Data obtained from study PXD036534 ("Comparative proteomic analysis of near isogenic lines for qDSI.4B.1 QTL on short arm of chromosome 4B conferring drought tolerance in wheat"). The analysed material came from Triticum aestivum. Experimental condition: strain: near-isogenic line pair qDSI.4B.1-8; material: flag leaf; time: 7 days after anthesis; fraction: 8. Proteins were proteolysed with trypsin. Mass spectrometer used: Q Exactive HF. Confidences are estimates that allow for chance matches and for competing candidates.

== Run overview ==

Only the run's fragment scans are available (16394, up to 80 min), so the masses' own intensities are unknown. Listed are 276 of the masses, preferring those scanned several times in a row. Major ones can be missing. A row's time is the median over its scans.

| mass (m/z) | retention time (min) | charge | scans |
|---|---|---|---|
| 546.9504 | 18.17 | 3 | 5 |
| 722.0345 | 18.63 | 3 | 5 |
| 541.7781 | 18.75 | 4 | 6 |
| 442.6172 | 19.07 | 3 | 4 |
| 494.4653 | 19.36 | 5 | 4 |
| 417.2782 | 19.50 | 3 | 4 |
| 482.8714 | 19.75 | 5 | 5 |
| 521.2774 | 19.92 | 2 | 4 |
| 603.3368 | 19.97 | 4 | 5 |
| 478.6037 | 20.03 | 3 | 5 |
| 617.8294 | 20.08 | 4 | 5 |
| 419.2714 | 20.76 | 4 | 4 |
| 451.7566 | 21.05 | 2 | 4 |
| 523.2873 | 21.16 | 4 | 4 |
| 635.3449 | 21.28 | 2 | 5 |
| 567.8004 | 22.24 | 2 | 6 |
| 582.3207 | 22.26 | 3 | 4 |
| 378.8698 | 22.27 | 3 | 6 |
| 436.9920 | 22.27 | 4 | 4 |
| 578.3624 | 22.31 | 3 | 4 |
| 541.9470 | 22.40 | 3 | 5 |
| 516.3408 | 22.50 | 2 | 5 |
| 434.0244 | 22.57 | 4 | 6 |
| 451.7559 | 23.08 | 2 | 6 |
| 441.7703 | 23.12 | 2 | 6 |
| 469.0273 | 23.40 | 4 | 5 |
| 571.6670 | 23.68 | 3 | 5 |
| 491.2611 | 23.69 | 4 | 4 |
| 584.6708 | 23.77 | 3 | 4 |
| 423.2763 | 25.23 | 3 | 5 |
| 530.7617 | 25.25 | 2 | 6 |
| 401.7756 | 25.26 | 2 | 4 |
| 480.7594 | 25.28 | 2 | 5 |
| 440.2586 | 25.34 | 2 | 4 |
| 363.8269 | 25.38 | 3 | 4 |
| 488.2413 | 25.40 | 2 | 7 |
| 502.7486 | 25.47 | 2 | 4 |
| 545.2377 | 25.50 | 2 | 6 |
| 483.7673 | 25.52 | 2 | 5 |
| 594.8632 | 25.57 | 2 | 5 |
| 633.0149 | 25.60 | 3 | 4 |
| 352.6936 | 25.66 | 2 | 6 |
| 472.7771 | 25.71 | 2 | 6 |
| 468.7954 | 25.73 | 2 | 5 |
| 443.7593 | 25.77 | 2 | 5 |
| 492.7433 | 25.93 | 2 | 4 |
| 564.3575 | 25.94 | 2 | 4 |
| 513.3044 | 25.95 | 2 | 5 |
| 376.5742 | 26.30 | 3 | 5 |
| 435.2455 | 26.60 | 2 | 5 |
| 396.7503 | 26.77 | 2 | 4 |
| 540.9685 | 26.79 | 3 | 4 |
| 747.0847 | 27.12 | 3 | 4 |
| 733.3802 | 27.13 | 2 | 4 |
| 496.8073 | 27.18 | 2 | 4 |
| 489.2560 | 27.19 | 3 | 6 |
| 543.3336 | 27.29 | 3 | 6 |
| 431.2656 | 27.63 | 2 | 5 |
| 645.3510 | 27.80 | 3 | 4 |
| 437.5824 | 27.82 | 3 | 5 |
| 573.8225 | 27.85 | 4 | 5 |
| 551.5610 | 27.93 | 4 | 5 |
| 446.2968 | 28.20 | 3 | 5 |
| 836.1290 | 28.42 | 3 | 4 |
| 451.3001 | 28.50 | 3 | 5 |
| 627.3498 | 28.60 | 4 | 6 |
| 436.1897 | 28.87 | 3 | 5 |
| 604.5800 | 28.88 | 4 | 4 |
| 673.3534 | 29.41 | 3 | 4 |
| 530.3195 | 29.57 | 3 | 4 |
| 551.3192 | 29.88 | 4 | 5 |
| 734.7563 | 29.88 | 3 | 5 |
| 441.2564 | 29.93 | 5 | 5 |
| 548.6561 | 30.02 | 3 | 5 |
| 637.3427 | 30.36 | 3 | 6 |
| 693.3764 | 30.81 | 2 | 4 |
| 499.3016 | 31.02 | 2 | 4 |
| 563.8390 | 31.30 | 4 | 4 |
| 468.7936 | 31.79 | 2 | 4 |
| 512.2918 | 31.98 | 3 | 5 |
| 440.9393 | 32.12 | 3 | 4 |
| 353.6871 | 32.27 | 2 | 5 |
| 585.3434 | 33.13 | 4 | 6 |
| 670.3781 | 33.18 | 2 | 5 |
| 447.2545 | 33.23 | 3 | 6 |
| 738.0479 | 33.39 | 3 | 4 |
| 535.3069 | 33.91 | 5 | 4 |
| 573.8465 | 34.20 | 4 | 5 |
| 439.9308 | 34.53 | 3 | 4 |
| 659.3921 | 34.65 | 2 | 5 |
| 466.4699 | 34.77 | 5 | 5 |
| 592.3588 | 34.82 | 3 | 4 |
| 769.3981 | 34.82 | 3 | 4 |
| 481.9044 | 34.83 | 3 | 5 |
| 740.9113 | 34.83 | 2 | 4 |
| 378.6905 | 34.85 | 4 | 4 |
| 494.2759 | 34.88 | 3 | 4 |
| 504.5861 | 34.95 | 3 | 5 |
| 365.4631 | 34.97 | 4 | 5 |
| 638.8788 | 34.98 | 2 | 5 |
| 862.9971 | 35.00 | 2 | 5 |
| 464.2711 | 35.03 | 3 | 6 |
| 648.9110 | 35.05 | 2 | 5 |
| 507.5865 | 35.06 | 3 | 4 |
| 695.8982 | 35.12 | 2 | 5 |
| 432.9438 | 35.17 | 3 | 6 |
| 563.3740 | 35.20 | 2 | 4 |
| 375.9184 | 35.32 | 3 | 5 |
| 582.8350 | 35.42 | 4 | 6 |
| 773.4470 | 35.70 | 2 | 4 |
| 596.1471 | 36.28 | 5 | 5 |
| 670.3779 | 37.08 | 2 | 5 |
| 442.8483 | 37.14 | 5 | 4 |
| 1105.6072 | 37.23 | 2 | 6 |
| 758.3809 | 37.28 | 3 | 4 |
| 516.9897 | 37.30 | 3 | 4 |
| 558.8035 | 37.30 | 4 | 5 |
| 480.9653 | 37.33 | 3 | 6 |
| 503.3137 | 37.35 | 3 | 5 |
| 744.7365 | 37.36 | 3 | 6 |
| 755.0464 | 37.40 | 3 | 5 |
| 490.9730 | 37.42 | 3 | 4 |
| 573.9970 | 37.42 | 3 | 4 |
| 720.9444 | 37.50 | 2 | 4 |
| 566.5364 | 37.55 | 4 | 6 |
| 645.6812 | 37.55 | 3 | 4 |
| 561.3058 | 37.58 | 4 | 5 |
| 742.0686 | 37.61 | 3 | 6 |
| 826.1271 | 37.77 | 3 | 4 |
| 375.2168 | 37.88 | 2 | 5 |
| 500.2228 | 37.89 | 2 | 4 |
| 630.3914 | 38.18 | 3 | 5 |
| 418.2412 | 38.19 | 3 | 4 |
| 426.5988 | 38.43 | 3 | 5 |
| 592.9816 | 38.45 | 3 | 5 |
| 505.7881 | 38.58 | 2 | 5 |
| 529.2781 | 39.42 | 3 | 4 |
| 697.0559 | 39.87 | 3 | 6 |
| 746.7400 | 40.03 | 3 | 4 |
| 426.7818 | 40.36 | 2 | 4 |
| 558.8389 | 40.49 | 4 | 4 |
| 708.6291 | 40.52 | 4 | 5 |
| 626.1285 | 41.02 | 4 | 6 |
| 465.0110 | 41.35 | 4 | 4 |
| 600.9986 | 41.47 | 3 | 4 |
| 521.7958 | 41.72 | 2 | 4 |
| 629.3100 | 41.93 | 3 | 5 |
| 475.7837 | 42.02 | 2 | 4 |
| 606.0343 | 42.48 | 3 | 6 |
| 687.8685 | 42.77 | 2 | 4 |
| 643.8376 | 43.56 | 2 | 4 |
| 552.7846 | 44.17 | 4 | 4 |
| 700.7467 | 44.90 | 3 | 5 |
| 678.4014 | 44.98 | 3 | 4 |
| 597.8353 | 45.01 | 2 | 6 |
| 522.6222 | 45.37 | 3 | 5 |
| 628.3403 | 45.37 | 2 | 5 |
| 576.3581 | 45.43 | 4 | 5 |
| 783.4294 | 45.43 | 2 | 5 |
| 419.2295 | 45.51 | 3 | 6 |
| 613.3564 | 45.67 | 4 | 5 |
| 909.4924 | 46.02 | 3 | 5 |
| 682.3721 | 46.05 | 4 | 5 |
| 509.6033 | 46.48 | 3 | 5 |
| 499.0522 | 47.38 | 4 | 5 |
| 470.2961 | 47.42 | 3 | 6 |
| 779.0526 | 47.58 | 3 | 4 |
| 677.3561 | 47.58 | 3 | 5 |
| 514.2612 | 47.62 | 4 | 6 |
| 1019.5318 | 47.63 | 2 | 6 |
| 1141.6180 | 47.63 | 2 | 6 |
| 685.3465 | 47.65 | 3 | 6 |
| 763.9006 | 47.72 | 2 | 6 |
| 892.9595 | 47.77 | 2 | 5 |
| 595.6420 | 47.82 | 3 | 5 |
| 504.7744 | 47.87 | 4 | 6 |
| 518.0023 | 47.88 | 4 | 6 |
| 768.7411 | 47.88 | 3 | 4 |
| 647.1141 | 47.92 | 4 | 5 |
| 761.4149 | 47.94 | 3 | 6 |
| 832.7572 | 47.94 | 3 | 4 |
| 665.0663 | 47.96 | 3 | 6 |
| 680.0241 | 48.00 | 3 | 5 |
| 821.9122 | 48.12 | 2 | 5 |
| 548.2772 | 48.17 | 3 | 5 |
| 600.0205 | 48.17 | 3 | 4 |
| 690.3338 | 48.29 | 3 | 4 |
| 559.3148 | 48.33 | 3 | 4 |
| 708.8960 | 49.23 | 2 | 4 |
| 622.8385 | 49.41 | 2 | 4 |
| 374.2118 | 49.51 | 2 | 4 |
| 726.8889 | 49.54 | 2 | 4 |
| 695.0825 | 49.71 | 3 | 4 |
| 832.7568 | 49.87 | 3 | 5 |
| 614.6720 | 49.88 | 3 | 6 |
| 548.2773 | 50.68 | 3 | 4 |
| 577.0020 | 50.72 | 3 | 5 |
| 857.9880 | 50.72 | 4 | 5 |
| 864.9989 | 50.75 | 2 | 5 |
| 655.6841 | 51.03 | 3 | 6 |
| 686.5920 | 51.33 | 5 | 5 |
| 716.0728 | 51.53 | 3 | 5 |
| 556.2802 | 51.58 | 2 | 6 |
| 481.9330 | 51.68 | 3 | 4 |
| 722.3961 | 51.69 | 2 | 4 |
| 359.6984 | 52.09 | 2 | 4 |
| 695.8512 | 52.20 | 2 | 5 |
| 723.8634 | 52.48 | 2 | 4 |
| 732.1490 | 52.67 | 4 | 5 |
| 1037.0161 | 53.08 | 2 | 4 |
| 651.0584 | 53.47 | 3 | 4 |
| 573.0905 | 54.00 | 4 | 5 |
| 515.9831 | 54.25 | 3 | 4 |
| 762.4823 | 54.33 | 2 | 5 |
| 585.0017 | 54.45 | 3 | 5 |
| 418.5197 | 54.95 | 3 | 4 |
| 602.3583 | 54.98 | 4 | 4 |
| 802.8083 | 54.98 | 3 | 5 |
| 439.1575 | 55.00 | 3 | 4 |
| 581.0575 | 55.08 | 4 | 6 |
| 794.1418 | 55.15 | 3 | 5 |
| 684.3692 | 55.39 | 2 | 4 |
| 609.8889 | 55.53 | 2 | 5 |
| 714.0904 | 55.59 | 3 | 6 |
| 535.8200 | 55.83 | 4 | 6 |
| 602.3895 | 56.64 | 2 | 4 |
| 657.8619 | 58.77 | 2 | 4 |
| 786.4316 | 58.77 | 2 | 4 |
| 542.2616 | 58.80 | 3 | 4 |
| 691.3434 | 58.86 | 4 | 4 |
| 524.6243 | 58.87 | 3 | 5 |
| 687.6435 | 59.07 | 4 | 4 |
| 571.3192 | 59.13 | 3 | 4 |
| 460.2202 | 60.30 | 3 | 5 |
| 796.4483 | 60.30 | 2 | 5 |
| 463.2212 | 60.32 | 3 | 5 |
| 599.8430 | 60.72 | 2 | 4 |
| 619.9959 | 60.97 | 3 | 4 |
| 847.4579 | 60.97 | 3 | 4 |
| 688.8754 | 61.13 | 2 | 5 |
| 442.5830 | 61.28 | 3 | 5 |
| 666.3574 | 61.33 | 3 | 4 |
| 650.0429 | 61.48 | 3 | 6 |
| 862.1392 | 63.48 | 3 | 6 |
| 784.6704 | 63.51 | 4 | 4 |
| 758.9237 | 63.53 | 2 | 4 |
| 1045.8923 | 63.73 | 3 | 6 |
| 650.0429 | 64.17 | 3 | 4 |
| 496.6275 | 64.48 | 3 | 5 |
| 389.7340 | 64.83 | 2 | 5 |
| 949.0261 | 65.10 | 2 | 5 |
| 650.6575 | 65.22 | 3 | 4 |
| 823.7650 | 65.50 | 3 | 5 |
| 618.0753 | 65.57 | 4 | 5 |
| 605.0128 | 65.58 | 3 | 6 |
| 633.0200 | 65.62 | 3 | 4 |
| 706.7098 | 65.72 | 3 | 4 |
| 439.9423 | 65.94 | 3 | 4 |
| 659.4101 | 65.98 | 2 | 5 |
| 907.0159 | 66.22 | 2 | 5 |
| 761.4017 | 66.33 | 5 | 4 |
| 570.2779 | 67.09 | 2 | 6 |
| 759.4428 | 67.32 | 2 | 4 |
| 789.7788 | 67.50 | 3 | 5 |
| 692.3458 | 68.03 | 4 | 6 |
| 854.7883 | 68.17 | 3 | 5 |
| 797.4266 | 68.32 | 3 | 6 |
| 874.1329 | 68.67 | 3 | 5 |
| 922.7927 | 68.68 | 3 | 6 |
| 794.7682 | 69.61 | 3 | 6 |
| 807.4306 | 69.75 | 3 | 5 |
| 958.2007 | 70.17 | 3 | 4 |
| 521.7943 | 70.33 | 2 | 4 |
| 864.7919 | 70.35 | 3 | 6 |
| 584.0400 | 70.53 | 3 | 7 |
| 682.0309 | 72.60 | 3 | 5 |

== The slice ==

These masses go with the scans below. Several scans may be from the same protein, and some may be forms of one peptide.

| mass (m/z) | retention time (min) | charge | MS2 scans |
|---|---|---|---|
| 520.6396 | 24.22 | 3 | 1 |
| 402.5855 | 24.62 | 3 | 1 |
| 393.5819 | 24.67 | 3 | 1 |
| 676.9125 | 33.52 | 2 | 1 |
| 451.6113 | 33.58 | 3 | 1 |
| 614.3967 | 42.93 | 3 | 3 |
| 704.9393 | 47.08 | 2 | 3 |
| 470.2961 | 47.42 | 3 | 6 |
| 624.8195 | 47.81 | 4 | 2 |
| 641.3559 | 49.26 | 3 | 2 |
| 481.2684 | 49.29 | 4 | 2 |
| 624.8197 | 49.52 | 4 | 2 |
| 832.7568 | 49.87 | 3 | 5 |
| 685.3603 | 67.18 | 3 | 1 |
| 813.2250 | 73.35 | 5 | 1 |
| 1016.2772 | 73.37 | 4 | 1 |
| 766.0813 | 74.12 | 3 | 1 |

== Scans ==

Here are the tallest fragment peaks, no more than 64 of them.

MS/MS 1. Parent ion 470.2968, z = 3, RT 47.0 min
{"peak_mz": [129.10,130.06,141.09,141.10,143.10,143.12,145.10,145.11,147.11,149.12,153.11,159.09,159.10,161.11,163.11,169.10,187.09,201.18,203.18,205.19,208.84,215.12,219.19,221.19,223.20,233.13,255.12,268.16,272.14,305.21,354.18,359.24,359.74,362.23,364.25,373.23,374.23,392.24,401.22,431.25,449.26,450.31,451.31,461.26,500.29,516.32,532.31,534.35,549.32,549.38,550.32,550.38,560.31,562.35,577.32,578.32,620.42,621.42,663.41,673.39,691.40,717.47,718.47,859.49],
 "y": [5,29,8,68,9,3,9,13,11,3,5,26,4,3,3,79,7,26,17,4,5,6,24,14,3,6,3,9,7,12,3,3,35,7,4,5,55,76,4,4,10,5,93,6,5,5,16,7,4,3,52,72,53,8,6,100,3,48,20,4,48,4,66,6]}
Candidate peptides: {"[+304.2054]-SWIPAVK[+304.2054]": 0.99}
From: Chlorophyll a-b binding protein, chloroplastic (LOC123189406, W5AY52)
Fragment matches:
b2: 578.32
y1: 451.31
int PA: 169.10
b1: 392.24
y2: 550.38
int PA-CO: 141.10
y4: 718.47
b2-H2O: 560.31
a2: 550.32
b3: 691.40
y3: 621.42
y4 2+: 359.74
W immonium: 159.09
a3: 663.41
tag ion: 305.21
int PAV: 268.16
b5: 859.49
a1: 364.25
b3-H2O: 673.39

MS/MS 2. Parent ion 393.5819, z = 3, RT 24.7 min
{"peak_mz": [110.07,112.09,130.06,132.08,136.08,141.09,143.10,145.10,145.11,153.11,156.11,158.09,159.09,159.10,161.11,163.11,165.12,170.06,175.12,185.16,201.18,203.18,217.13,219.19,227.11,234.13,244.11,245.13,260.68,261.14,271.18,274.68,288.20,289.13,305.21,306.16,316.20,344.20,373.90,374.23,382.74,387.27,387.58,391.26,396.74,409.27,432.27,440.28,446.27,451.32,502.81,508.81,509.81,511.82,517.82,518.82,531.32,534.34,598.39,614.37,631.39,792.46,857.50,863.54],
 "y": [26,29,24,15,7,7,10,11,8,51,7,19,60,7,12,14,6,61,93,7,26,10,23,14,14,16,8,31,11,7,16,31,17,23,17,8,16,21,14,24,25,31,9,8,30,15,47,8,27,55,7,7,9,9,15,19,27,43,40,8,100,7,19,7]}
Candidate peptides: {"[+304.2054]-SRPFVIR": 0.99}
From: Thioredoxin reductase (A0A3B6AT88)
Fragment matches:
y5: 631.39
y1: 175.12
y4: 534.34
b2 2+: 274.68
y3: 387.27
b4 2+: 396.74
R-NH3 immonium: 112.09
b2-NH3: 531.32
b5 2+: 446.27
int PFV: 344.20
y1-NH3: 158.09
tag ion: 305.21
y2: 288.20
y2-NH3: 271.18
y5 2+: 316.20
precursor-H2O 3+: 387.58
y5-NH3: 614.37
b4: 792.46
b6 2+: 502.81

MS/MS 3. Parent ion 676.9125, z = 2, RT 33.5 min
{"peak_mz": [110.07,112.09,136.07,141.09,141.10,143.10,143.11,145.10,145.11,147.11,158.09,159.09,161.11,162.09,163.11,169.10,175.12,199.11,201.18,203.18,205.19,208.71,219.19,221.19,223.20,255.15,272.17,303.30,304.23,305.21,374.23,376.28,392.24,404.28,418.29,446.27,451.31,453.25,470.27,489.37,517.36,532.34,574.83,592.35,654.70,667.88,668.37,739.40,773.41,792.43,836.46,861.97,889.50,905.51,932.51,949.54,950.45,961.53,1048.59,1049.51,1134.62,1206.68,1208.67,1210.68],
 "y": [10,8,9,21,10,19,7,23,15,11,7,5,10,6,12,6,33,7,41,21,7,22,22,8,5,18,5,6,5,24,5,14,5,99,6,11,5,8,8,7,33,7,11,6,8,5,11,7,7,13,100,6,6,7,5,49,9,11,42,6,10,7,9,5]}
Candidate peptides: {"[+304.2054]-VIPAPTPTPR": 0.99}
From: poly(A)-specific ribonuclease (LOC123180866, A0A3B5YV34)
Fragment matches:
y8: 836.46
b1: 404.28
y9: 949.54
y1: 175.12
b2: 517.36
y2-NH3: 255.15
a1: 376.28
y6: 668.37
int PA-CO: 141.10
R-NH3 immonium: 112.09
y4: 470.27
y4-NH3: 453.25
y1-NH3: 158.09
y7: 739.40
a2: 489.37
int PT: 199.11
int PA: 169.10
y2: 272.17
y9-NH3: 932.51

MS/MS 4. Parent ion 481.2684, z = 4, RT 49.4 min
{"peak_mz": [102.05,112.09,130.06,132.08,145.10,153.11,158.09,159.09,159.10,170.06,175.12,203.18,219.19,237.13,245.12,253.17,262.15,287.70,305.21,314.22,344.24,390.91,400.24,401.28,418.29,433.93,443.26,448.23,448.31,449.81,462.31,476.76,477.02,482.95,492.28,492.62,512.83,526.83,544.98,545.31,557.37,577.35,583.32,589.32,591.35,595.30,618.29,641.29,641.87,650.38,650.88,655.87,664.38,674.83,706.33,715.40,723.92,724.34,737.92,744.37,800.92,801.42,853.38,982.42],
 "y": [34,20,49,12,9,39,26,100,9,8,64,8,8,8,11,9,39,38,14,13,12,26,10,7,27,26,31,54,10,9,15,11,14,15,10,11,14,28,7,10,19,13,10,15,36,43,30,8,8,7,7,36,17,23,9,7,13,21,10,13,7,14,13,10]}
Candidate peptides: {"[+304.2054]-LRLPREEEFWSR": 0.99}
From: Thioredoxin reductase (A0A3B6AT88)
Fragment matches:
W immonium: 159.09
y1: 175.12
y3: 448.23
y4: 595.30
y2: 262.15
b2 2+: 287.70
b7-NH3 2+: 591.35
b8-NH3 2+: 655.87
E immonium: 102.05
b8 3+: 443.26
y9 2+: 618.29
b6-NH3 2+: 526.83
b1: 418.29
y1-NH3: 158.09
y10 2+: 674.83
y5: 724.34
R-NH3 immonium: 112.09
b2-NH3: 557.37
b8 2+: 664.38
b5-NH3 2+: 462.31
precursor-NH3 4+: 477.02
y6: 853.38
y11-NH3 2+: 744.37
b5 3+: 314.22
b3 2+: 344.24
y2-NH3: 245.12
precursor-H2O 4+: 476.76
b9 3+ isotope: 492.62
b7 3+: 400.24
y7: 982.42
b11 3+: 583.32
b9 3+: 492.28
b9 2+: 737.92
y5-H2O: 706.33
int PREEE: 641.29

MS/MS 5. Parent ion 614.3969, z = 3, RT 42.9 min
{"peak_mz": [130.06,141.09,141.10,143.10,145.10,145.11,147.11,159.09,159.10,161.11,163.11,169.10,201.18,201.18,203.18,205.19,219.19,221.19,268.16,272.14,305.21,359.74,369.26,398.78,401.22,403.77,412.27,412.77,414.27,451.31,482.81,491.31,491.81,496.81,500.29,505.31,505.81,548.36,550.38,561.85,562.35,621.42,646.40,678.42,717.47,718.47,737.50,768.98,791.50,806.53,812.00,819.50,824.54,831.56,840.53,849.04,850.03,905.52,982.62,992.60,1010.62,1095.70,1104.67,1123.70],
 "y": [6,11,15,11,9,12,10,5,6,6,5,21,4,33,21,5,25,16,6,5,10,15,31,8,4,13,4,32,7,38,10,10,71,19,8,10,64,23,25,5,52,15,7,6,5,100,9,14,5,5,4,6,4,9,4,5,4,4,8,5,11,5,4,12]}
Against scan 1, the neutral mass is about 432.30 Da heavier. Recurring here: scan 1's y1, y2, y3, y4 and y4 2+. Moved by the same mass: that scan's b1 to 824.54 (b2 here), b2 to 1010.62 (b3 here), b3 to 1123.70 (b4 here).
Candidate peptides: {"[+304.2054]-K[+304.2054]SWIPAVK[+304.2054]": 0.99}
From: Chlorophyll a-b binding protein, chloroplastic (LOC123189406, W5AY52)
Fragment matches:
y4: 718.47
b3 2+: 505.81
b4 2+: 562.35
y1: 451.31
b2 2+: 412.77
b1 2+: 369.26
y2: 550.38
int PA: 169.10
b3-H2O 2+: 496.81
y3: 621.42
int PA-CO: 141.10
y4 2+: 359.74
b2-H2O 2+: 403.77
b4: 1123.70
b3: 1010.62
tag ion: 305.21
b1: 737.50
y5: 831.56
a3: 982.62
b6 2+: 646.40
int PAV: 268.16
b3-H2O: 992.60
b2-H2O: 806.53
a4: 1095.70
W immonium: 159.09
y7: 1104.67
b2: 824.54

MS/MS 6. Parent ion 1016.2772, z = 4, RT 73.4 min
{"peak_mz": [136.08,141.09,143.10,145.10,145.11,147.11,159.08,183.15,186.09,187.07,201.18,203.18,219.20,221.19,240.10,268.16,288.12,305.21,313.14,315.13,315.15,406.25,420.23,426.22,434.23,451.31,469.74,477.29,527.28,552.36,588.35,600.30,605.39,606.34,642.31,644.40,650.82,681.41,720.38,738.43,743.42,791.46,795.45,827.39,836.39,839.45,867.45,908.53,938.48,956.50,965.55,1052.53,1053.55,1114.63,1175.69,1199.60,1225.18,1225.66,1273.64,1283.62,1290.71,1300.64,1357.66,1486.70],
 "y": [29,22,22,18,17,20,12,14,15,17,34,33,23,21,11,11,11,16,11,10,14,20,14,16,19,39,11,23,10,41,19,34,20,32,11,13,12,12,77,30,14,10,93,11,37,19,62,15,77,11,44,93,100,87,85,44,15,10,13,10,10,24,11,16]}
Candidate peptides: {"[+304.2054]-TAENFANFTGEQGYPGGK[+304.2054]FFDPLGLGGETK[+304.2054]": 0.99}
From: Chlorophyll a-b binding protein, chloroplastic (LOC123189406, W5AY52)
Fragment matches:
b7: 1052.53
y5: 795.45
y16 2+: 1114.63
y9: 1175.69
b6: 938.48
b4: 720.38
b5: 867.45
y7: 965.55
b8: 1199.60
y2: 552.36
y1: 451.31
b3: 606.34
y4: 738.43
Y immonium: 136.08
b9: 1300.64
b2: 477.29
b1: 406.25
a5: 839.45
y9 2+: 588.35
int GE: 187.07
b11: 1486.70
tag ion: 305.21
int AN: 186.09
y6: 908.53
y16 3+: 743.42
int PGGK[+304.2054]: 644.40
y3: 681.41
int TG: 159.08
int PLG: 268.16
int TGE: 288.12
b10: 1357.66
int AEN: 315.13
int PGGK[+304.2054]F: 791.46
b9-NH3: 1283.62
y10: 1290.71

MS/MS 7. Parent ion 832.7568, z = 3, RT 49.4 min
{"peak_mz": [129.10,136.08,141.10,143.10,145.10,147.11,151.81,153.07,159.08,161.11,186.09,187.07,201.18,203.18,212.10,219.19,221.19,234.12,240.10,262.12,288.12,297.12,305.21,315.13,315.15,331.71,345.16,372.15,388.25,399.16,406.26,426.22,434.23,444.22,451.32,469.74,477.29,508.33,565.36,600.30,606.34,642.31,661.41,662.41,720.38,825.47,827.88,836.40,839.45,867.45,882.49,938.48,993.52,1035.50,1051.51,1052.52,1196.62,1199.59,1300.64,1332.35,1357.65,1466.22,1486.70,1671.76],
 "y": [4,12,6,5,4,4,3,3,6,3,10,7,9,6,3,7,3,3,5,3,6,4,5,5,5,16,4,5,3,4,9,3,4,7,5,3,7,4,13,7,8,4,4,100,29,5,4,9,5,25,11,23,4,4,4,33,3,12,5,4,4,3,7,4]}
Against scan 6, the neutral mass is about 1565.83 Da lighter. Shared peaks include scan 6's b5, b6, b7, b8, b9, b10, b11 and y1. Shifted by that mass, divided by the ion's charge: that scan's y16 2+ to 331.71 (y4 2+ here).
Candidate peptides: {"[+304.2054]-TAENFANFTGEQGYPGGK[+304.2054]": 0.99}
From: Chlorophyll a-b binding protein, chloroplastic (LOC123189406, W5AY52)
Fragment matches:
y4: 662.41
b7: 1052.52
b4: 720.38
b5: 867.45
b6: 938.48
y4 2+: 331.71
y3: 565.36
b8: 1199.59
Y immonium: 136.08
y6: 882.49
int AN: 186.09
b1: 406.26
b3: 606.34
b11: 1486.70
int GE: 187.07
b2: 477.29
int TG: 159.08
int TGE: 288.12
b9: 1300.64
int GEQG: 372.15
y5: 825.47
int AEN: 315.13
tag ion: 305.21
y1: 451.32
a5: 839.45
int AEN-H2O: 297.12
y2: 508.33
y7-NH3: 993.52
b10: 1357.65
b7-NH3: 1035.50
int NF: 262.12
int NF-CO: 234.12
int PGG: 212.10
y9: 1196.62

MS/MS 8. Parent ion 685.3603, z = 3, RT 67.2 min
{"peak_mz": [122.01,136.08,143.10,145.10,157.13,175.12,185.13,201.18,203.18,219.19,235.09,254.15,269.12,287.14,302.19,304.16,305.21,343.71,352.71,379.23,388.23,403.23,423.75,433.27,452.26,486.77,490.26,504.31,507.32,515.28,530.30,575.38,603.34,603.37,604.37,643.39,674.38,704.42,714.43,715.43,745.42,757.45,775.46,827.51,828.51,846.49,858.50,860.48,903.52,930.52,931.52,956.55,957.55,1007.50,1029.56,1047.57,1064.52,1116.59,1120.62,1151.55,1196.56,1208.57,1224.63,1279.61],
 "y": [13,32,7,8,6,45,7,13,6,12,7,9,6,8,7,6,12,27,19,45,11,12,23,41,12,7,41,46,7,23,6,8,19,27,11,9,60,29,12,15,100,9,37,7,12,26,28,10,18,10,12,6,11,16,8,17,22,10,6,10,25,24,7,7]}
Candidate peptides: {"[+304.2054]-QAVTAAGSGC[+45.9877]IAALSVER": 0.99}
From: Thioredoxin reductase (A0A3B6AT88)
Fragment matches:
y7: 745.42
y6: 674.38
b2: 504.31
y1: 175.12
b1: 433.27
y4: 490.26
b5: 775.46
b4: 704.42
y8: 858.50
b3: 603.37
b6: 846.49
b10: 1196.56
y12: 1208.57
y10: 1064.52
y5: 603.34
b7: 903.52
b9: 1047.57
y9: 1007.50
tag ion: 305.21
y3: 403.23
y11: 1151.55
b5-H2O: 757.45
b9-H2O: 1029.56
a3: 575.38
y2-NH3: 287.14
y13: 1279.61
int IA: 185.13
y2: 304.16
int IA-CO: 157.13

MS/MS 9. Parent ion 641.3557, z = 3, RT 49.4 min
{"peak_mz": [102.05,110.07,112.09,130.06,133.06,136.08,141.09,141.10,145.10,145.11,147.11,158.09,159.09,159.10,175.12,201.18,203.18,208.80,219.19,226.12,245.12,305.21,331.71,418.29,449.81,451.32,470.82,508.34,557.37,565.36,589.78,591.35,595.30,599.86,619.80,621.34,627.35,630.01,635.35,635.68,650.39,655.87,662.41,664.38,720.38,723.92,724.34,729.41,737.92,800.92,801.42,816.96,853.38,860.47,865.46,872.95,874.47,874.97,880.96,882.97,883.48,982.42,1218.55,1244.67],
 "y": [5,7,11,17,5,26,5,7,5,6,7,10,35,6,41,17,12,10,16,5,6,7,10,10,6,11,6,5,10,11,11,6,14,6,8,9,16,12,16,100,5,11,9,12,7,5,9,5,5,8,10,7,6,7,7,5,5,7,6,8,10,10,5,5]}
The same neutral mass as scan 4, at another charge and at about the same time. Recurring here: scan 4's b1, b8 2+, b9 2+, y1, y4, y5, y6 and y7.
Candidate peptides: {"[+304.2054]-LRLPREEEFWSR": 0.99}
From: Thioredoxin reductase (A0A3B6AT88)
Fragment matches:
precursor-NH3 3+: 635.68
y1: 175.12
W immonium: 159.09
precursor-H2O 3+: 635.35
y4: 595.30
b8 2+: 664.38
b8-NH3 2+: 655.87
R-NH3 immonium: 112.09
y7: 982.42
b2-NH3: 557.37
b1: 418.29
y1-NH3: 158.09
y5: 724.34
b11-H2O 2+: 865.46
b11 2+ isotope: 874.97
b7-NH3 2+: 591.35
b7 2+: 599.86
b5 2+: 470.82
y6: 853.38
y2-NH3: 245.12
b9 2+: 737.92
b9-NH3 2+: 729.41
y9-NH3: 1218.55
E immonium: 102.05
b11 2+: 874.47

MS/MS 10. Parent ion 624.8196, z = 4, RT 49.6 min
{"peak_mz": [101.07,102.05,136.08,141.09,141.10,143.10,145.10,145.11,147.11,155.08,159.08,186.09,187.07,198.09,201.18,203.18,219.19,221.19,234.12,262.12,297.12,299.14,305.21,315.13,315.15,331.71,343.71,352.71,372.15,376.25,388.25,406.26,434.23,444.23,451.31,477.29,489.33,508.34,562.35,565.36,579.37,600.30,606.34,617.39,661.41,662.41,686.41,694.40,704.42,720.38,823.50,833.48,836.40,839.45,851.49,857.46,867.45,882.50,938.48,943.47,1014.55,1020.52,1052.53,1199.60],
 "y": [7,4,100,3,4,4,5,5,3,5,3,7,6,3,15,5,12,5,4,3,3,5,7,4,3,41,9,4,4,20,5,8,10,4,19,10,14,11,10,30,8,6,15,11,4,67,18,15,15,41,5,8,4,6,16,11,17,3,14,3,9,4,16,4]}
The same neutral mass as scan 7, in a different charge state and at about the same time. The peaks in common include that scan's b7, b8, y1, y2, y3, y4, y4 2+ and y6.
Candidate peptides: {"[+304.2054]-TAENFANFTGEQGYPGGK[+304.2054]": 0.99}
From: Chlorophyll a-b binding protein, chloroplastic (LOC123189406, W5AY52)
Fragment matches:
Y immonium: 136.08
y4: 662.41
y4 2+: 331.71
b4: 720.38
y3: 565.36
y1: 451.31
b5: 867.45
b7: 1052.53
b3: 606.34
b6: 938.48
y2: 508.34
b2: 477.29
b1: 406.26
int AN: 186.09
Q immonium: 101.07
tag ion: 305.21
int GE: 187.07
a5: 839.45
int PG: 155.08
b8: 1199.60
int NF-CO: 234.12
int AEN: 315.13
int GEQG: 372.15
E immonium: 102.05
int NF: 262.12
int TG: 159.08
y6: 882.50
int AEN-H2O: 297.12
Probable co-eluting peptide: [+304.2054]-ALQSFYYDQK[+304.2054] (3+, m/z 624.34): b2 489.33, y2 579.37, b3 617.39, y3 694.40, b4 704.42, b5 851.49, y4 857.46, b6 1014.55, y5 1020.52

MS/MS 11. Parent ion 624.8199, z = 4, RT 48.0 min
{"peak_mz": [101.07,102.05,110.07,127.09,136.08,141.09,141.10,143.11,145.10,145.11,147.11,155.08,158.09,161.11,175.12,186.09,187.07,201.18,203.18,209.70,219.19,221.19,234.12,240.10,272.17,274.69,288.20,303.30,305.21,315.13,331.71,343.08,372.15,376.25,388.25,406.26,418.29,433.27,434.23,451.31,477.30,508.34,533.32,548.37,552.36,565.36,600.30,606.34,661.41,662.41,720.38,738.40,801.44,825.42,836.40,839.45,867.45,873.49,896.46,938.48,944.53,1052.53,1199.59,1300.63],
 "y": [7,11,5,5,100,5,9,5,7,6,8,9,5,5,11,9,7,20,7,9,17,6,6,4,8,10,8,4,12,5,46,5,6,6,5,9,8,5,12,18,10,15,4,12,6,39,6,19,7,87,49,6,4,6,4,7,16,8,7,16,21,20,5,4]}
The same precursor as scan 10, but 2 min earlier. Recurring here: that scan's b6, b7, b8, y1, y2, y3, y4 and y4 2+.
Candidate peptides: {"[+304.2054]-TAENFANFTGEQGYPGGK[+304.2054]": 0.99}
From: Chlorophyll a-b binding protein, chloroplastic (LOC123189406, W5AY52)
Fragment matches:
Y immonium: 136.08
y4: 662.41
b4: 720.38
y4 2+: 331.71
y3: 565.36
b7: 1052.53
b3: 606.34
y1: 451.31
b6: 938.48
b5: 867.45
y2: 508.34
tag ion: 305.21
E immonium: 102.05
b2: 477.30
b1: 406.26
int PG: 155.08
int AN: 186.09
int GE: 187.07
a5: 839.45
Q immonium: 101.07
int GEQG: 372.15
int AN-CO: 158.09
int PG-CO: 127.09
int AEN: 315.13
b8: 1199.59
b9: 1300.63

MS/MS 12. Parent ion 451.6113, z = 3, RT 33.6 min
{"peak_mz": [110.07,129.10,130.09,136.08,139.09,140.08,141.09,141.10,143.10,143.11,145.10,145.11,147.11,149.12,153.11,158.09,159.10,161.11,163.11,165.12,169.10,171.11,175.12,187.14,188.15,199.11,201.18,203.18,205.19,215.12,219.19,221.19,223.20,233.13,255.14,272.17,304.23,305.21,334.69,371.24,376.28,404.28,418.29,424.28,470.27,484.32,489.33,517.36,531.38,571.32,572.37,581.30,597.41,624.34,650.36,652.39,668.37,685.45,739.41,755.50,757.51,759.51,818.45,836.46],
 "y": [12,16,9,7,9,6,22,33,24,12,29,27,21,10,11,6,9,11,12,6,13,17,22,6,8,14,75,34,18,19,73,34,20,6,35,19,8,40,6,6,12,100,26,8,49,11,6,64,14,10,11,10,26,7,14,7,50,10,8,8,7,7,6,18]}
Same neutral mass as scan 3, at another charge and at about the same time. Recurring here: scan 3's b1, b2, y1, y2, y4, y6, y7 and y8.
Candidate peptides: {"[+304.2054]-VIPAPTPTPR": 0.99}
From: poly(A)-specific ribonuclease (LOC123180866, A0A3B5YV34)
Fragment matches:
b1: 404.28
b2: 517.36
y6: 668.37
y4: 470.27
tag ion: 305.21
y2-NH3: 255.14
y1: 175.12
y2: 272.17
y8: 836.46
y6-H2O: 650.36
a1: 376.28
y5: 571.32
b4: 685.45
y7: 739.41
y8-H2O: 818.45
y6 2+: 334.69
y1-NH3: 158.09

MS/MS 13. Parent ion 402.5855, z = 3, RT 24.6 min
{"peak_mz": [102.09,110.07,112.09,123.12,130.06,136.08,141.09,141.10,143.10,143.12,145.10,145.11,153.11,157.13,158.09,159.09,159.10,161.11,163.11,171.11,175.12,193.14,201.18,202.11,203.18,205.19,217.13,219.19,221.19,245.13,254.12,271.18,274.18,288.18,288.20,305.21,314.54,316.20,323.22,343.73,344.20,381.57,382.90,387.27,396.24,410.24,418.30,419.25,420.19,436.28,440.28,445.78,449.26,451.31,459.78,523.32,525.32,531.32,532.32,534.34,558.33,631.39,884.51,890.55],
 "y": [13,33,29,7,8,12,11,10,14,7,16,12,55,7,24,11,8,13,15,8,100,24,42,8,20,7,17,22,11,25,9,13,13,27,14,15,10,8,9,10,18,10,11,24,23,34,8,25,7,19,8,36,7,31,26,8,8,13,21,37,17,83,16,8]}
Candidate peptides: {"[+304.2054]-NRPFVIR": 0.99}
From: a variant or close relative of Thioredoxin reductase (A0A3B6AT88)
Fragment matches:
y1: 175.12
y5: 631.39
y4: 534.34
b4 2+: 410.24
R-NH3 immonium: 112.09
b2 2+: 288.18
b5 2+: 459.78
b1: 419.25
y3: 387.27
y1-NH3: 158.09
int PFV: 344.20
b2-NH3: 558.33
y2: 288.20
y2-NH3: 271.18
y5 2+: 316.20

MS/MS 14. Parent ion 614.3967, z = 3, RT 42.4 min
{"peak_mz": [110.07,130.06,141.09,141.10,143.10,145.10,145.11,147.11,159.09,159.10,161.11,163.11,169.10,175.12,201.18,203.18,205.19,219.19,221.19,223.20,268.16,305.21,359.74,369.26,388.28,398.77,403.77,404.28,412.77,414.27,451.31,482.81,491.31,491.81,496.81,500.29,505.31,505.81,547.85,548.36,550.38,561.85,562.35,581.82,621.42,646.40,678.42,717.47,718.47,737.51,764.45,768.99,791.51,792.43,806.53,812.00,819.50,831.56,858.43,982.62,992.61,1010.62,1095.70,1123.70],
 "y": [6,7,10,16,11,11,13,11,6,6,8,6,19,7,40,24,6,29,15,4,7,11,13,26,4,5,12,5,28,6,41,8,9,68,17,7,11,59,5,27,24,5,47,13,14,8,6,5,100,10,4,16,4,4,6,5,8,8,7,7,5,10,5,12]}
Same precursor as scan 5. The peaks in common include that scan's b4 2+, b6 2+, y1, y2, y3, y4, y4 2+ and y5.
Candidate peptides: {"[+304.2054]-K[+304.2054]SWIPAVK[+304.2054]": 0.99}
From: Chlorophyll a-b binding protein, chloroplastic (LOC123189406, W5AY52)
Fragment matches:
y4: 718.47
b3 2+: 505.81
b4 2+: 562.35
y1: 451.31
b2 2+: 412.77
b1 2+: 369.26
y2: 550.38
int PA: 169.10
b3-H2O 2+: 496.81
int PA-CO: 141.10
y3: 621.42
y4 2+: 359.74
b4: 1123.70
b2-H2O 2+: 403.77
tag ion: 305.21
b3: 1010.62
b1: 737.51
y5: 831.56
b6 2+: 646.40
a3: 982.62
int PAV: 268.16
W immonium: 159.09
b2-H2O: 806.53
b3-H2O: 992.61
a4: 1095.70

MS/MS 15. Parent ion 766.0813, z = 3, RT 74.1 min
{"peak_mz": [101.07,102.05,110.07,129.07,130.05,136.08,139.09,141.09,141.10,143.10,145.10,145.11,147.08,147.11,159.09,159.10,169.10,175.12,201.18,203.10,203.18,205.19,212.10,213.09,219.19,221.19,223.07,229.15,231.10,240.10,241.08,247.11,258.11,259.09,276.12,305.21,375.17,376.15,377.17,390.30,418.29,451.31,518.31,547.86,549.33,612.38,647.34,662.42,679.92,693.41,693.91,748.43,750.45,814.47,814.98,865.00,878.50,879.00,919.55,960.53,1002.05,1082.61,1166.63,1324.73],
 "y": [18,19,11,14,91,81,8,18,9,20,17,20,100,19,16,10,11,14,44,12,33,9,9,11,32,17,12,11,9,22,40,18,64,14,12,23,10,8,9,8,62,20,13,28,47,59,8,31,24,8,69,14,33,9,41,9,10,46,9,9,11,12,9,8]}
Candidate peptides: {"[+304.2054]-LMIK[+304.2054]EYLEQYTEQ": 0.99}
From: Dual specificity protein phosphatase 4 (CFC21_058366, A0A9R1GND6)
Fragment matches:
y1: 147.08
y1-NH3: 130.05
Y immonium: 136.08
b6 2+: 693.91
y2-H2O: 258.11
b1: 418.29
b5 2+: 612.38
b2: 549.33
b9 2+: 879.00
b8 2+: 814.98
b7 2+: 750.45
b3: 662.42
b4 2+: 547.86
E immonium: 102.05
Q immonium: 101.07
y2-NH3: 259.09
y1-H2O: 129.07
int TE-CO: 203.10
y2: 276.12
int TE-H2O: 213.09
b11-H2O 2+: 1002.05
int TE: 231.10
y3: 377.17
b10 2+: 960.53
a1: 390.30

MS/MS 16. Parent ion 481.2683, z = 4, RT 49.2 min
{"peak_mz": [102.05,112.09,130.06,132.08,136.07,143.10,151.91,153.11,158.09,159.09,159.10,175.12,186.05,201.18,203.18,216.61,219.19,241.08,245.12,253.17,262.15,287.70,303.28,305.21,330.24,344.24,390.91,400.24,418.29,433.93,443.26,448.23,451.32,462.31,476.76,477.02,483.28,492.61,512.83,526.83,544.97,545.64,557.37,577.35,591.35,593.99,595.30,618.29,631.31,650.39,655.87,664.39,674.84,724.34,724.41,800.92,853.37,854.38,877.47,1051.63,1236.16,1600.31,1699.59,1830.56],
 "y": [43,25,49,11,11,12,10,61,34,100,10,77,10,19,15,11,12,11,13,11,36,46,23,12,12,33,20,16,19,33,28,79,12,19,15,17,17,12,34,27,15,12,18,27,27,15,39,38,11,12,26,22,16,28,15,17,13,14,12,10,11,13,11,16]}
The same precursor as scan 4 and at about the same time. The peaks in common include scan 4's y1, y2, y3, y4, y5, y6, y9 2+ and y10 2+.
Candidate peptides: {"[+304.2054]-LRLPREEEFWSR": 0.99}
From: Thioredoxin reductase (A0A3B6AT88)
Fragment matches:
W immonium: 159.09
y3: 448.23
y1: 175.12
b2 2+: 287.70
E immonium: 102.05
y4: 595.30
y9 2+: 618.29
y2: 262.15
y1-NH3: 158.09
b3 2+: 344.24
y5: 724.34
b8 3+: 443.26
b6-NH3 2+: 526.83
b7-NH3 2+: 591.35
b8-NH3 2+: 655.87
R-NH3 immonium: 112.09
b8 2+: 664.39
b5-NH3 2+: 462.31
b1: 418.29
b2-NH3: 557.37
precursor-NH3 4+: 477.02
y10 2+: 674.84
b7 3+: 400.24
precursor-H2O 4+: 476.76
y6 isotope: 854.38
y2-NH3: 245.12
y6: 853.37
tag ion: 305.21

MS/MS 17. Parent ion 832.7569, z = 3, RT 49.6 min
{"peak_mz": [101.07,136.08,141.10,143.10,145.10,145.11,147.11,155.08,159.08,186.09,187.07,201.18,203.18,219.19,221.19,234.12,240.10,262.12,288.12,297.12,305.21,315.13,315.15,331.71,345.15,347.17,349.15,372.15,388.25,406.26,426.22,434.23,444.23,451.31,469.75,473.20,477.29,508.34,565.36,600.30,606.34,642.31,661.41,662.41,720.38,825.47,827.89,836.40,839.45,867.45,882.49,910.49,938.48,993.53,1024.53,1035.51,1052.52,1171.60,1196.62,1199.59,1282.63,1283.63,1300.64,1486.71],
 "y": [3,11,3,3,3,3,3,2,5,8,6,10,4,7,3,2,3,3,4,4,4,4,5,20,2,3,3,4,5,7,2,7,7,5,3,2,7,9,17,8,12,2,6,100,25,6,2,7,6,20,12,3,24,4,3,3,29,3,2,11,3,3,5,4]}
The same precursor as scan 7 and at about the same time. Recurring here: that scan's y1, y2, y3, y4, y4 2+, y5, y6 and y9.
Candidate peptides: {"[+304.2054]-TAENFANFTGEQGYPGGK[+304.2054]": 0.99}
From: Chlorophyll a-b binding protein, chloroplastic (LOC123189406, W5AY52)
Fragment matches:
y4: 662.41
b7: 1052.52
b4: 720.38
b6: 938.48
b5: 867.45
y4 2+: 331.71
y3: 565.36
y6: 882.49
b3: 606.34
Y immonium: 136.08
b8: 1199.59
y2: 508.34
int AN: 186.09
b2: 477.29
b1: 406.26
a5: 839.45
int GE: 187.07
y5: 825.47
y1: 451.31
int TG: 159.08
b9: 1300.64
int GEQG: 372.15
int AEN: 315.13
y7-NH3: 993.53
b11: 1486.71
tag ion: 305.21
int TGE: 288.12
int AEN-H2O: 297.12
Q immonium: 101.07
int QGY: 349.15
int NF: 262.12
b9-H2O isotope: 1283.63
b7-NH3: 1035.51
a8: 1171.60
b9-H2O: 1282.63
a6: 910.49
a7: 1024.53
y9: 1196.62
int NF-CO: 234.12
int PG: 155.08

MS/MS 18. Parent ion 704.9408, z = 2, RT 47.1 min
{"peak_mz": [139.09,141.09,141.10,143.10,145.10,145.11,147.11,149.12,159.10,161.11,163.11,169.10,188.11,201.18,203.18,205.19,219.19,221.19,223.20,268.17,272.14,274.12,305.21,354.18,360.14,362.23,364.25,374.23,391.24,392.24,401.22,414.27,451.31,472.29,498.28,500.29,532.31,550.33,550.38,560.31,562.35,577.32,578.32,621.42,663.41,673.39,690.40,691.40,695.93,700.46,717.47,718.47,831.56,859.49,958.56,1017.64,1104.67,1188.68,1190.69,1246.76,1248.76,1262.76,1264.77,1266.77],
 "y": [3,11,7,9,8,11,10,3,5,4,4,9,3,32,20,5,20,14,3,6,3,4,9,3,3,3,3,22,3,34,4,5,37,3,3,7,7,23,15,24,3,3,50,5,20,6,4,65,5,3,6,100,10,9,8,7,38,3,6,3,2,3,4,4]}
The same neutral mass as scan 1, at another charge and at about the same time. Shared peaks include scan 1's b1, b2, b3, b5, y1, y2, y3 and y4.
Candidate peptides: {"[+304.2054]-SWIPAVK[+304.2054]": 0.99}
From: Chlorophyll a-b binding protein, chloroplastic (LOC123189406, W5AY52)
Fragment matches:
y4: 718.47
b3: 691.40
b2: 578.32
y1: 451.31
b1: 392.24
b2-H2O: 560.31
a2: 550.33
a3: 663.41
y2: 550.38
y5: 831.56
b5: 859.49
int PA: 169.10
b6: 958.56
y6: 1017.64
int PA-CO: 141.10
b3-H2O: 673.39
int PAV: 268.17
y3: 621.42
precursor-H2O 2+: 695.93
a1: 364.25
y4-H2O: 700.46

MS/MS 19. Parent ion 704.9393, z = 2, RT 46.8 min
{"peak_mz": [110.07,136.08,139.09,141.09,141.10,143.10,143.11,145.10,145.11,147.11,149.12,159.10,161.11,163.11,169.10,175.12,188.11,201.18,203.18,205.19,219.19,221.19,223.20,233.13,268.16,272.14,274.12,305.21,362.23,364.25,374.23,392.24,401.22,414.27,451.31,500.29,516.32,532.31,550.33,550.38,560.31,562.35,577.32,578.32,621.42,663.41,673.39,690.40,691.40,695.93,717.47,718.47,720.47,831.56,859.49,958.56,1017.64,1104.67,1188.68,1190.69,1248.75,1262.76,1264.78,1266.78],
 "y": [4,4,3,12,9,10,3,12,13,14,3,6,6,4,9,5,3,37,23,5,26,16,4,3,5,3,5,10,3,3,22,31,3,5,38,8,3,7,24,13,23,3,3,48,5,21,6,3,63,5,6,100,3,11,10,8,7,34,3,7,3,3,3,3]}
Same precursor as scan 18 and at about the same time. Shared peaks include that scan's b5, b6, y1, y2, y3, y4, y5 and y6.
Candidate peptides: {"[+304.2054]-SWIPAVK[+304.2054]": 0.98}
From: Chlorophyll a-b binding protein, chloroplastic (LOC123189406, W5AY52)
Fragment matches:
y4: 718.47
b3: 691.40
b2: 578.32
y1: 451.31
b1: 392.24
a2: 550.33
b2-H2O: 560.31
a3: 663.41
y2: 550.38
y5: 831.56
tag ion: 305.21
b5: 859.49
int PA-CO: 141.10
int PA: 169.10
b6: 958.56
y6: 1017.64
b3-H2O: 673.39
int PAV: 268.16
y3: 621.42
precursor-H2O 2+: 695.93
a1: 364.25

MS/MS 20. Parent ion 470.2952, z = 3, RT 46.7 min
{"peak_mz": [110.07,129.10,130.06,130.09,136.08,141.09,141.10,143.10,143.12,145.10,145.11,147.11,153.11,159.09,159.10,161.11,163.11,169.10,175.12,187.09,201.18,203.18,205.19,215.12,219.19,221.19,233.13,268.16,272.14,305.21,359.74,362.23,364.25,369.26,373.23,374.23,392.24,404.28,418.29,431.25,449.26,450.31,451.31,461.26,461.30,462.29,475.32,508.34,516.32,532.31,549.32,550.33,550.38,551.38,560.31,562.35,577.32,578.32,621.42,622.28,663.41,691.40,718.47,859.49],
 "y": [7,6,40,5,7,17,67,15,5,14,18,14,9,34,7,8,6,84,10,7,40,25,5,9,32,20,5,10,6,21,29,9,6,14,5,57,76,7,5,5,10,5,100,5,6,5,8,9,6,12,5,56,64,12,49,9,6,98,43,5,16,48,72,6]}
Same neutral mass as scan 19, at another charge and at about the same time. Recurring here: that scan's b1, b2, b3, b5, y1, y2, y3 and y4.
Candidate peptides: {"[+304.2054]-SWIPAVK[+304.2054]": 0.99}
From: Chlorophyll a-b binding protein, chloroplastic (LOC123189406, W5AY52)
Fragment matches:
y1: 451.31
b2: 578.32
int PA: 169.10
b1: 392.24
y4: 718.47
int PA-CO: 141.10
y2: 550.38
a2: 550.33
b2-H2O: 560.31
b3: 691.40
y3: 621.42
W immonium: 159.09
y4 2+: 359.74
tag ion: 305.21
a3: 663.41
int PAV: 268.16
b5: 859.49
a1: 364.25

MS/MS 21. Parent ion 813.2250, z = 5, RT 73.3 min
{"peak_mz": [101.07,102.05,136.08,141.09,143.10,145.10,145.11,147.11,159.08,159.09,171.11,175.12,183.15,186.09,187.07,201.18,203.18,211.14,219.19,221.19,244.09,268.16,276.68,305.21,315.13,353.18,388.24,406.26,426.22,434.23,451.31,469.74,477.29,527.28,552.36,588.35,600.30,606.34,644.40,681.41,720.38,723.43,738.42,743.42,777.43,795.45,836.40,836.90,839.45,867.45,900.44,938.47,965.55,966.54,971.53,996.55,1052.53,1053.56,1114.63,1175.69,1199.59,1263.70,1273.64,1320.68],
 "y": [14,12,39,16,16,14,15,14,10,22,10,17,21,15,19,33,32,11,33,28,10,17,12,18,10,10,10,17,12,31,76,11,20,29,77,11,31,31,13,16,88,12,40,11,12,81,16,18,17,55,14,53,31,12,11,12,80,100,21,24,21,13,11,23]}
Same neutral mass as scan 6, at another charge and at about the same time. Recurring here: scan 6's y3, y4, y5, y7, y9, y9 2+, y16 2+ and y16 3+.
Candidate peptides: {"[+304.2054]-TAENFANFTGEQGYPGGK[+304.2054]FFDPLGLGGETK[+304.2054]": 0.99}
From: Chlorophyll a-b binding protein, chloroplastic (LOC123189406, W5AY52)
Fragment matches:
b4: 720.38
y5: 795.45
b7: 1052.53
y2: 552.36
y1: 451.31
b5: 867.45
b6: 938.47
y4: 738.42
Y immonium: 136.08
y7: 965.55
b3: 606.34
y9: 1175.69
int PL-CO: 183.15
b8: 1199.59
y16 2+: 1114.63
b2: 477.29
int GE: 187.07
tag ion: 305.21
b1: 406.26
int PLG: 268.16
a5: 839.45
y3: 681.41
int AN: 186.09
Q immonium: 101.07
int PGGK[+304.2054]: 644.40
y5-H2O: 777.43
E immonium: 102.05
y2 2+: 276.68
y16 3+: 743.42
int PL: 211.14
y9 2+: 588.35
int TG: 159.08
int EN: 244.09
int AEN: 315.13
int LG: 171.11

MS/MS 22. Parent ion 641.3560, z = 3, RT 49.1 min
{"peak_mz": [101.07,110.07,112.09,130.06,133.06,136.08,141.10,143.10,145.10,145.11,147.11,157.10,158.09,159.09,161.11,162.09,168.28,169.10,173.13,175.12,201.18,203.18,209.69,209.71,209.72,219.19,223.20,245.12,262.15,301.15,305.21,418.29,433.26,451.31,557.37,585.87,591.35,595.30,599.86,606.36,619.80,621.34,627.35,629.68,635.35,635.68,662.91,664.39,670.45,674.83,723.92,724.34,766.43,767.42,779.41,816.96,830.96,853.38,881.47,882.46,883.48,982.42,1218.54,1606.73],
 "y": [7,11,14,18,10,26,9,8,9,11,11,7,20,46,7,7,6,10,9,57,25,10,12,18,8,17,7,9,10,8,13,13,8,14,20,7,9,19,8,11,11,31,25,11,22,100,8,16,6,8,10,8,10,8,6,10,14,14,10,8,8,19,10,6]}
Same precursor as scan 9 and at about the same time. The peaks in common include that scan's b1, b7 2+, b8 2+, y1, y4, y5, y6 and y7.
Candidate peptides: {"[+304.2054]-LRLPREEEFWSR": 0.99}
From: Thioredoxin reductase (A0A3B6AT88)
Fragment matches:
precursor-NH3 3+: 635.68
y1: 175.12
W immonium: 159.09
precursor-H2O 3+: 635.35
b2-NH3: 557.37
y1-NH3: 158.09
y4: 595.30
y7: 982.42
b8 2+: 664.39
R-NH3 immonium: 112.09
y6: 853.38
b10 2+: 830.96
tag ion: 305.21
b1: 418.29
y9-NH3: 1218.54
y2: 262.15
y2-NH3: 245.12
b7-NH3 2+: 591.35
b7 2+: 599.86
y5: 724.34
b3-NH3: 670.45

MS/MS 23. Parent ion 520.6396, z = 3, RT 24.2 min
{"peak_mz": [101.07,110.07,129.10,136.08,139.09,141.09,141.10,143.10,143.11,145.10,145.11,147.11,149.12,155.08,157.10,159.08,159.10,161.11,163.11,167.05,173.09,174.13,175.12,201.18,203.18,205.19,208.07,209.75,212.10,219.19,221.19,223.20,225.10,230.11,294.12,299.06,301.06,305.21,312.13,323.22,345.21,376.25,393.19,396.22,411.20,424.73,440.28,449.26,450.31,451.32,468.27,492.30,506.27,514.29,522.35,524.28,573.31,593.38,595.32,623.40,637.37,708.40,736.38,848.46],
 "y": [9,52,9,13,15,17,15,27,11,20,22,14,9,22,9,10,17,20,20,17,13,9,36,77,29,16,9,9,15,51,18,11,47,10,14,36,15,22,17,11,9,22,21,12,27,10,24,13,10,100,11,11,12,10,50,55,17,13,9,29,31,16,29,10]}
Candidate peptides: {"SHSVIIATGATAK[+304.2054]": 0.99}
From: Thioredoxin reductase (A0A3B6AT88)
Fragment matches:
y1: 451.32
b5: 524.28
H immonium: 110.07
y2: 522.35
b2: 225.10
b6: 637.37
y3: 623.40
b4: 411.20
tag ion: 305.21
b4-H2O: 393.19
b3: 312.13
b7: 708.40
int ATG-H2O: 212.10
b3-H2O: 294.12
b8-H2O 2+: 396.22
b5-H2O: 506.27
b9-H2O: 848.46
int ATG: 230.11
b9-H2O 2+: 424.73

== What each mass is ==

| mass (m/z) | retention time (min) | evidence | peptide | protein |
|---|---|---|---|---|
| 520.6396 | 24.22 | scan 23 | SHSVIIATGATAK[+304.2054] | Thioredoxin reductase (A0A3B6AT88) |
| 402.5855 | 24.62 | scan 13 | [+304.2054]-NRPFVIR | a variant or close relative of Thioredoxin reductase (A0A3B6AT88) |
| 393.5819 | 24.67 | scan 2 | [+304.2054]-SRPFVIR | Thioredoxin reductase (A0A3B6AT88) |
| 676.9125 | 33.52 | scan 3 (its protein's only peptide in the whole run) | [+304.2054]-VIPAPTPTPR | poly(A)-specific ribonuclease (A0A3B5YV34) (rests on one peptide) |
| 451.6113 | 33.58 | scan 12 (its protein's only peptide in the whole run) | [+304.2054]-VIPAPTPTPR | poly(A)-specific ribonuclease (A0A3B5YV34) (rests on one peptide) |
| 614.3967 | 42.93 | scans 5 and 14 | [+304.2054]-K[+304.2054]SWIPAVK[+304.2054] | Chlorophyll a-b binding protein, chloroplastic (W5AY52) |
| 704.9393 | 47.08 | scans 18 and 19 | [+304.2054]-SWIPAVK[+304.2054] | Chlorophyll a-b binding protein, chloroplastic (W5AY52) |
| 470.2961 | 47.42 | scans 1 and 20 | [+304.2054]-SWIPAVK[+304.2054] | Chlorophyll a-b binding protein, chloroplastic (W5AY52) |
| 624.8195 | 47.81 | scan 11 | [+304.2054]-TAENFANFTGEQGYPGGK[+304.2054] | Chlorophyll a-b binding protein, chloroplastic (W5AY52) |
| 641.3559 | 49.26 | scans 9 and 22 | [+304.2054]-LRLPREEEFWSR | Thioredoxin reductase (A0A3B6AT88) |
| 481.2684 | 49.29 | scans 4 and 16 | [+304.2054]-LRLPREEEFWSR | Thioredoxin reductase (A0A3B6AT88) |
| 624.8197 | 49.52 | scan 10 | [+304.2054]-TAENFANFTGEQGYPGGK[+304.2054] | Chlorophyll a-b binding protein, chloroplastic (W5AY52) |
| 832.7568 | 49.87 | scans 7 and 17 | [+304.2054]-TAENFANFTGEQGYPGGK[+304.2054] | Chlorophyll a-b binding protein, chloroplastic (W5AY52) |
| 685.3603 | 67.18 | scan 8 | [+304.2054]-QAVTAAGSGC[+45.9877]IAALSVER | Thioredoxin reductase (A0A3B6AT88) |
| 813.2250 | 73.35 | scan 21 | [+304.2054]-TAENFANFTGEQGYPGGK[+304.2054]FFDPLGLGGETK[+304.2054] | Chlorophyll a-b binding protein, chloroplastic (W5AY52) |
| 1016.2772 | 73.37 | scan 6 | [+304.2054]-TAENFANFTGEQGYPGGK[+304.2054]FFDPLGLGGETK[+304.2054] | Chlorophyll a-b binding protein, chloroplastic (W5AY52) |
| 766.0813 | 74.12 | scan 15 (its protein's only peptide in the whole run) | [+304.2054]-LMIK[+304.2054]EYLEQYTEQ | Dual specificity protein phosphatase 4 (A0A9R1GND6) (rests on one peptide) |

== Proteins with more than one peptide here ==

- Scans 1, 5, 6, 7, 10, 11, 14, 17, 18, 19, 20 and 21: 4 peptides of Chlorophyll a-b binding protein, chloroplastic (LOC123189406, W5AY52). These scans cover residues 52-59 and 178-207 of its 255 residues.
- Scans 2, 4, 8, 9, 13, 16, 22 and 23: 5 peptides of Thioredoxin reductase (A0A3B6AT88) or of its close relatives.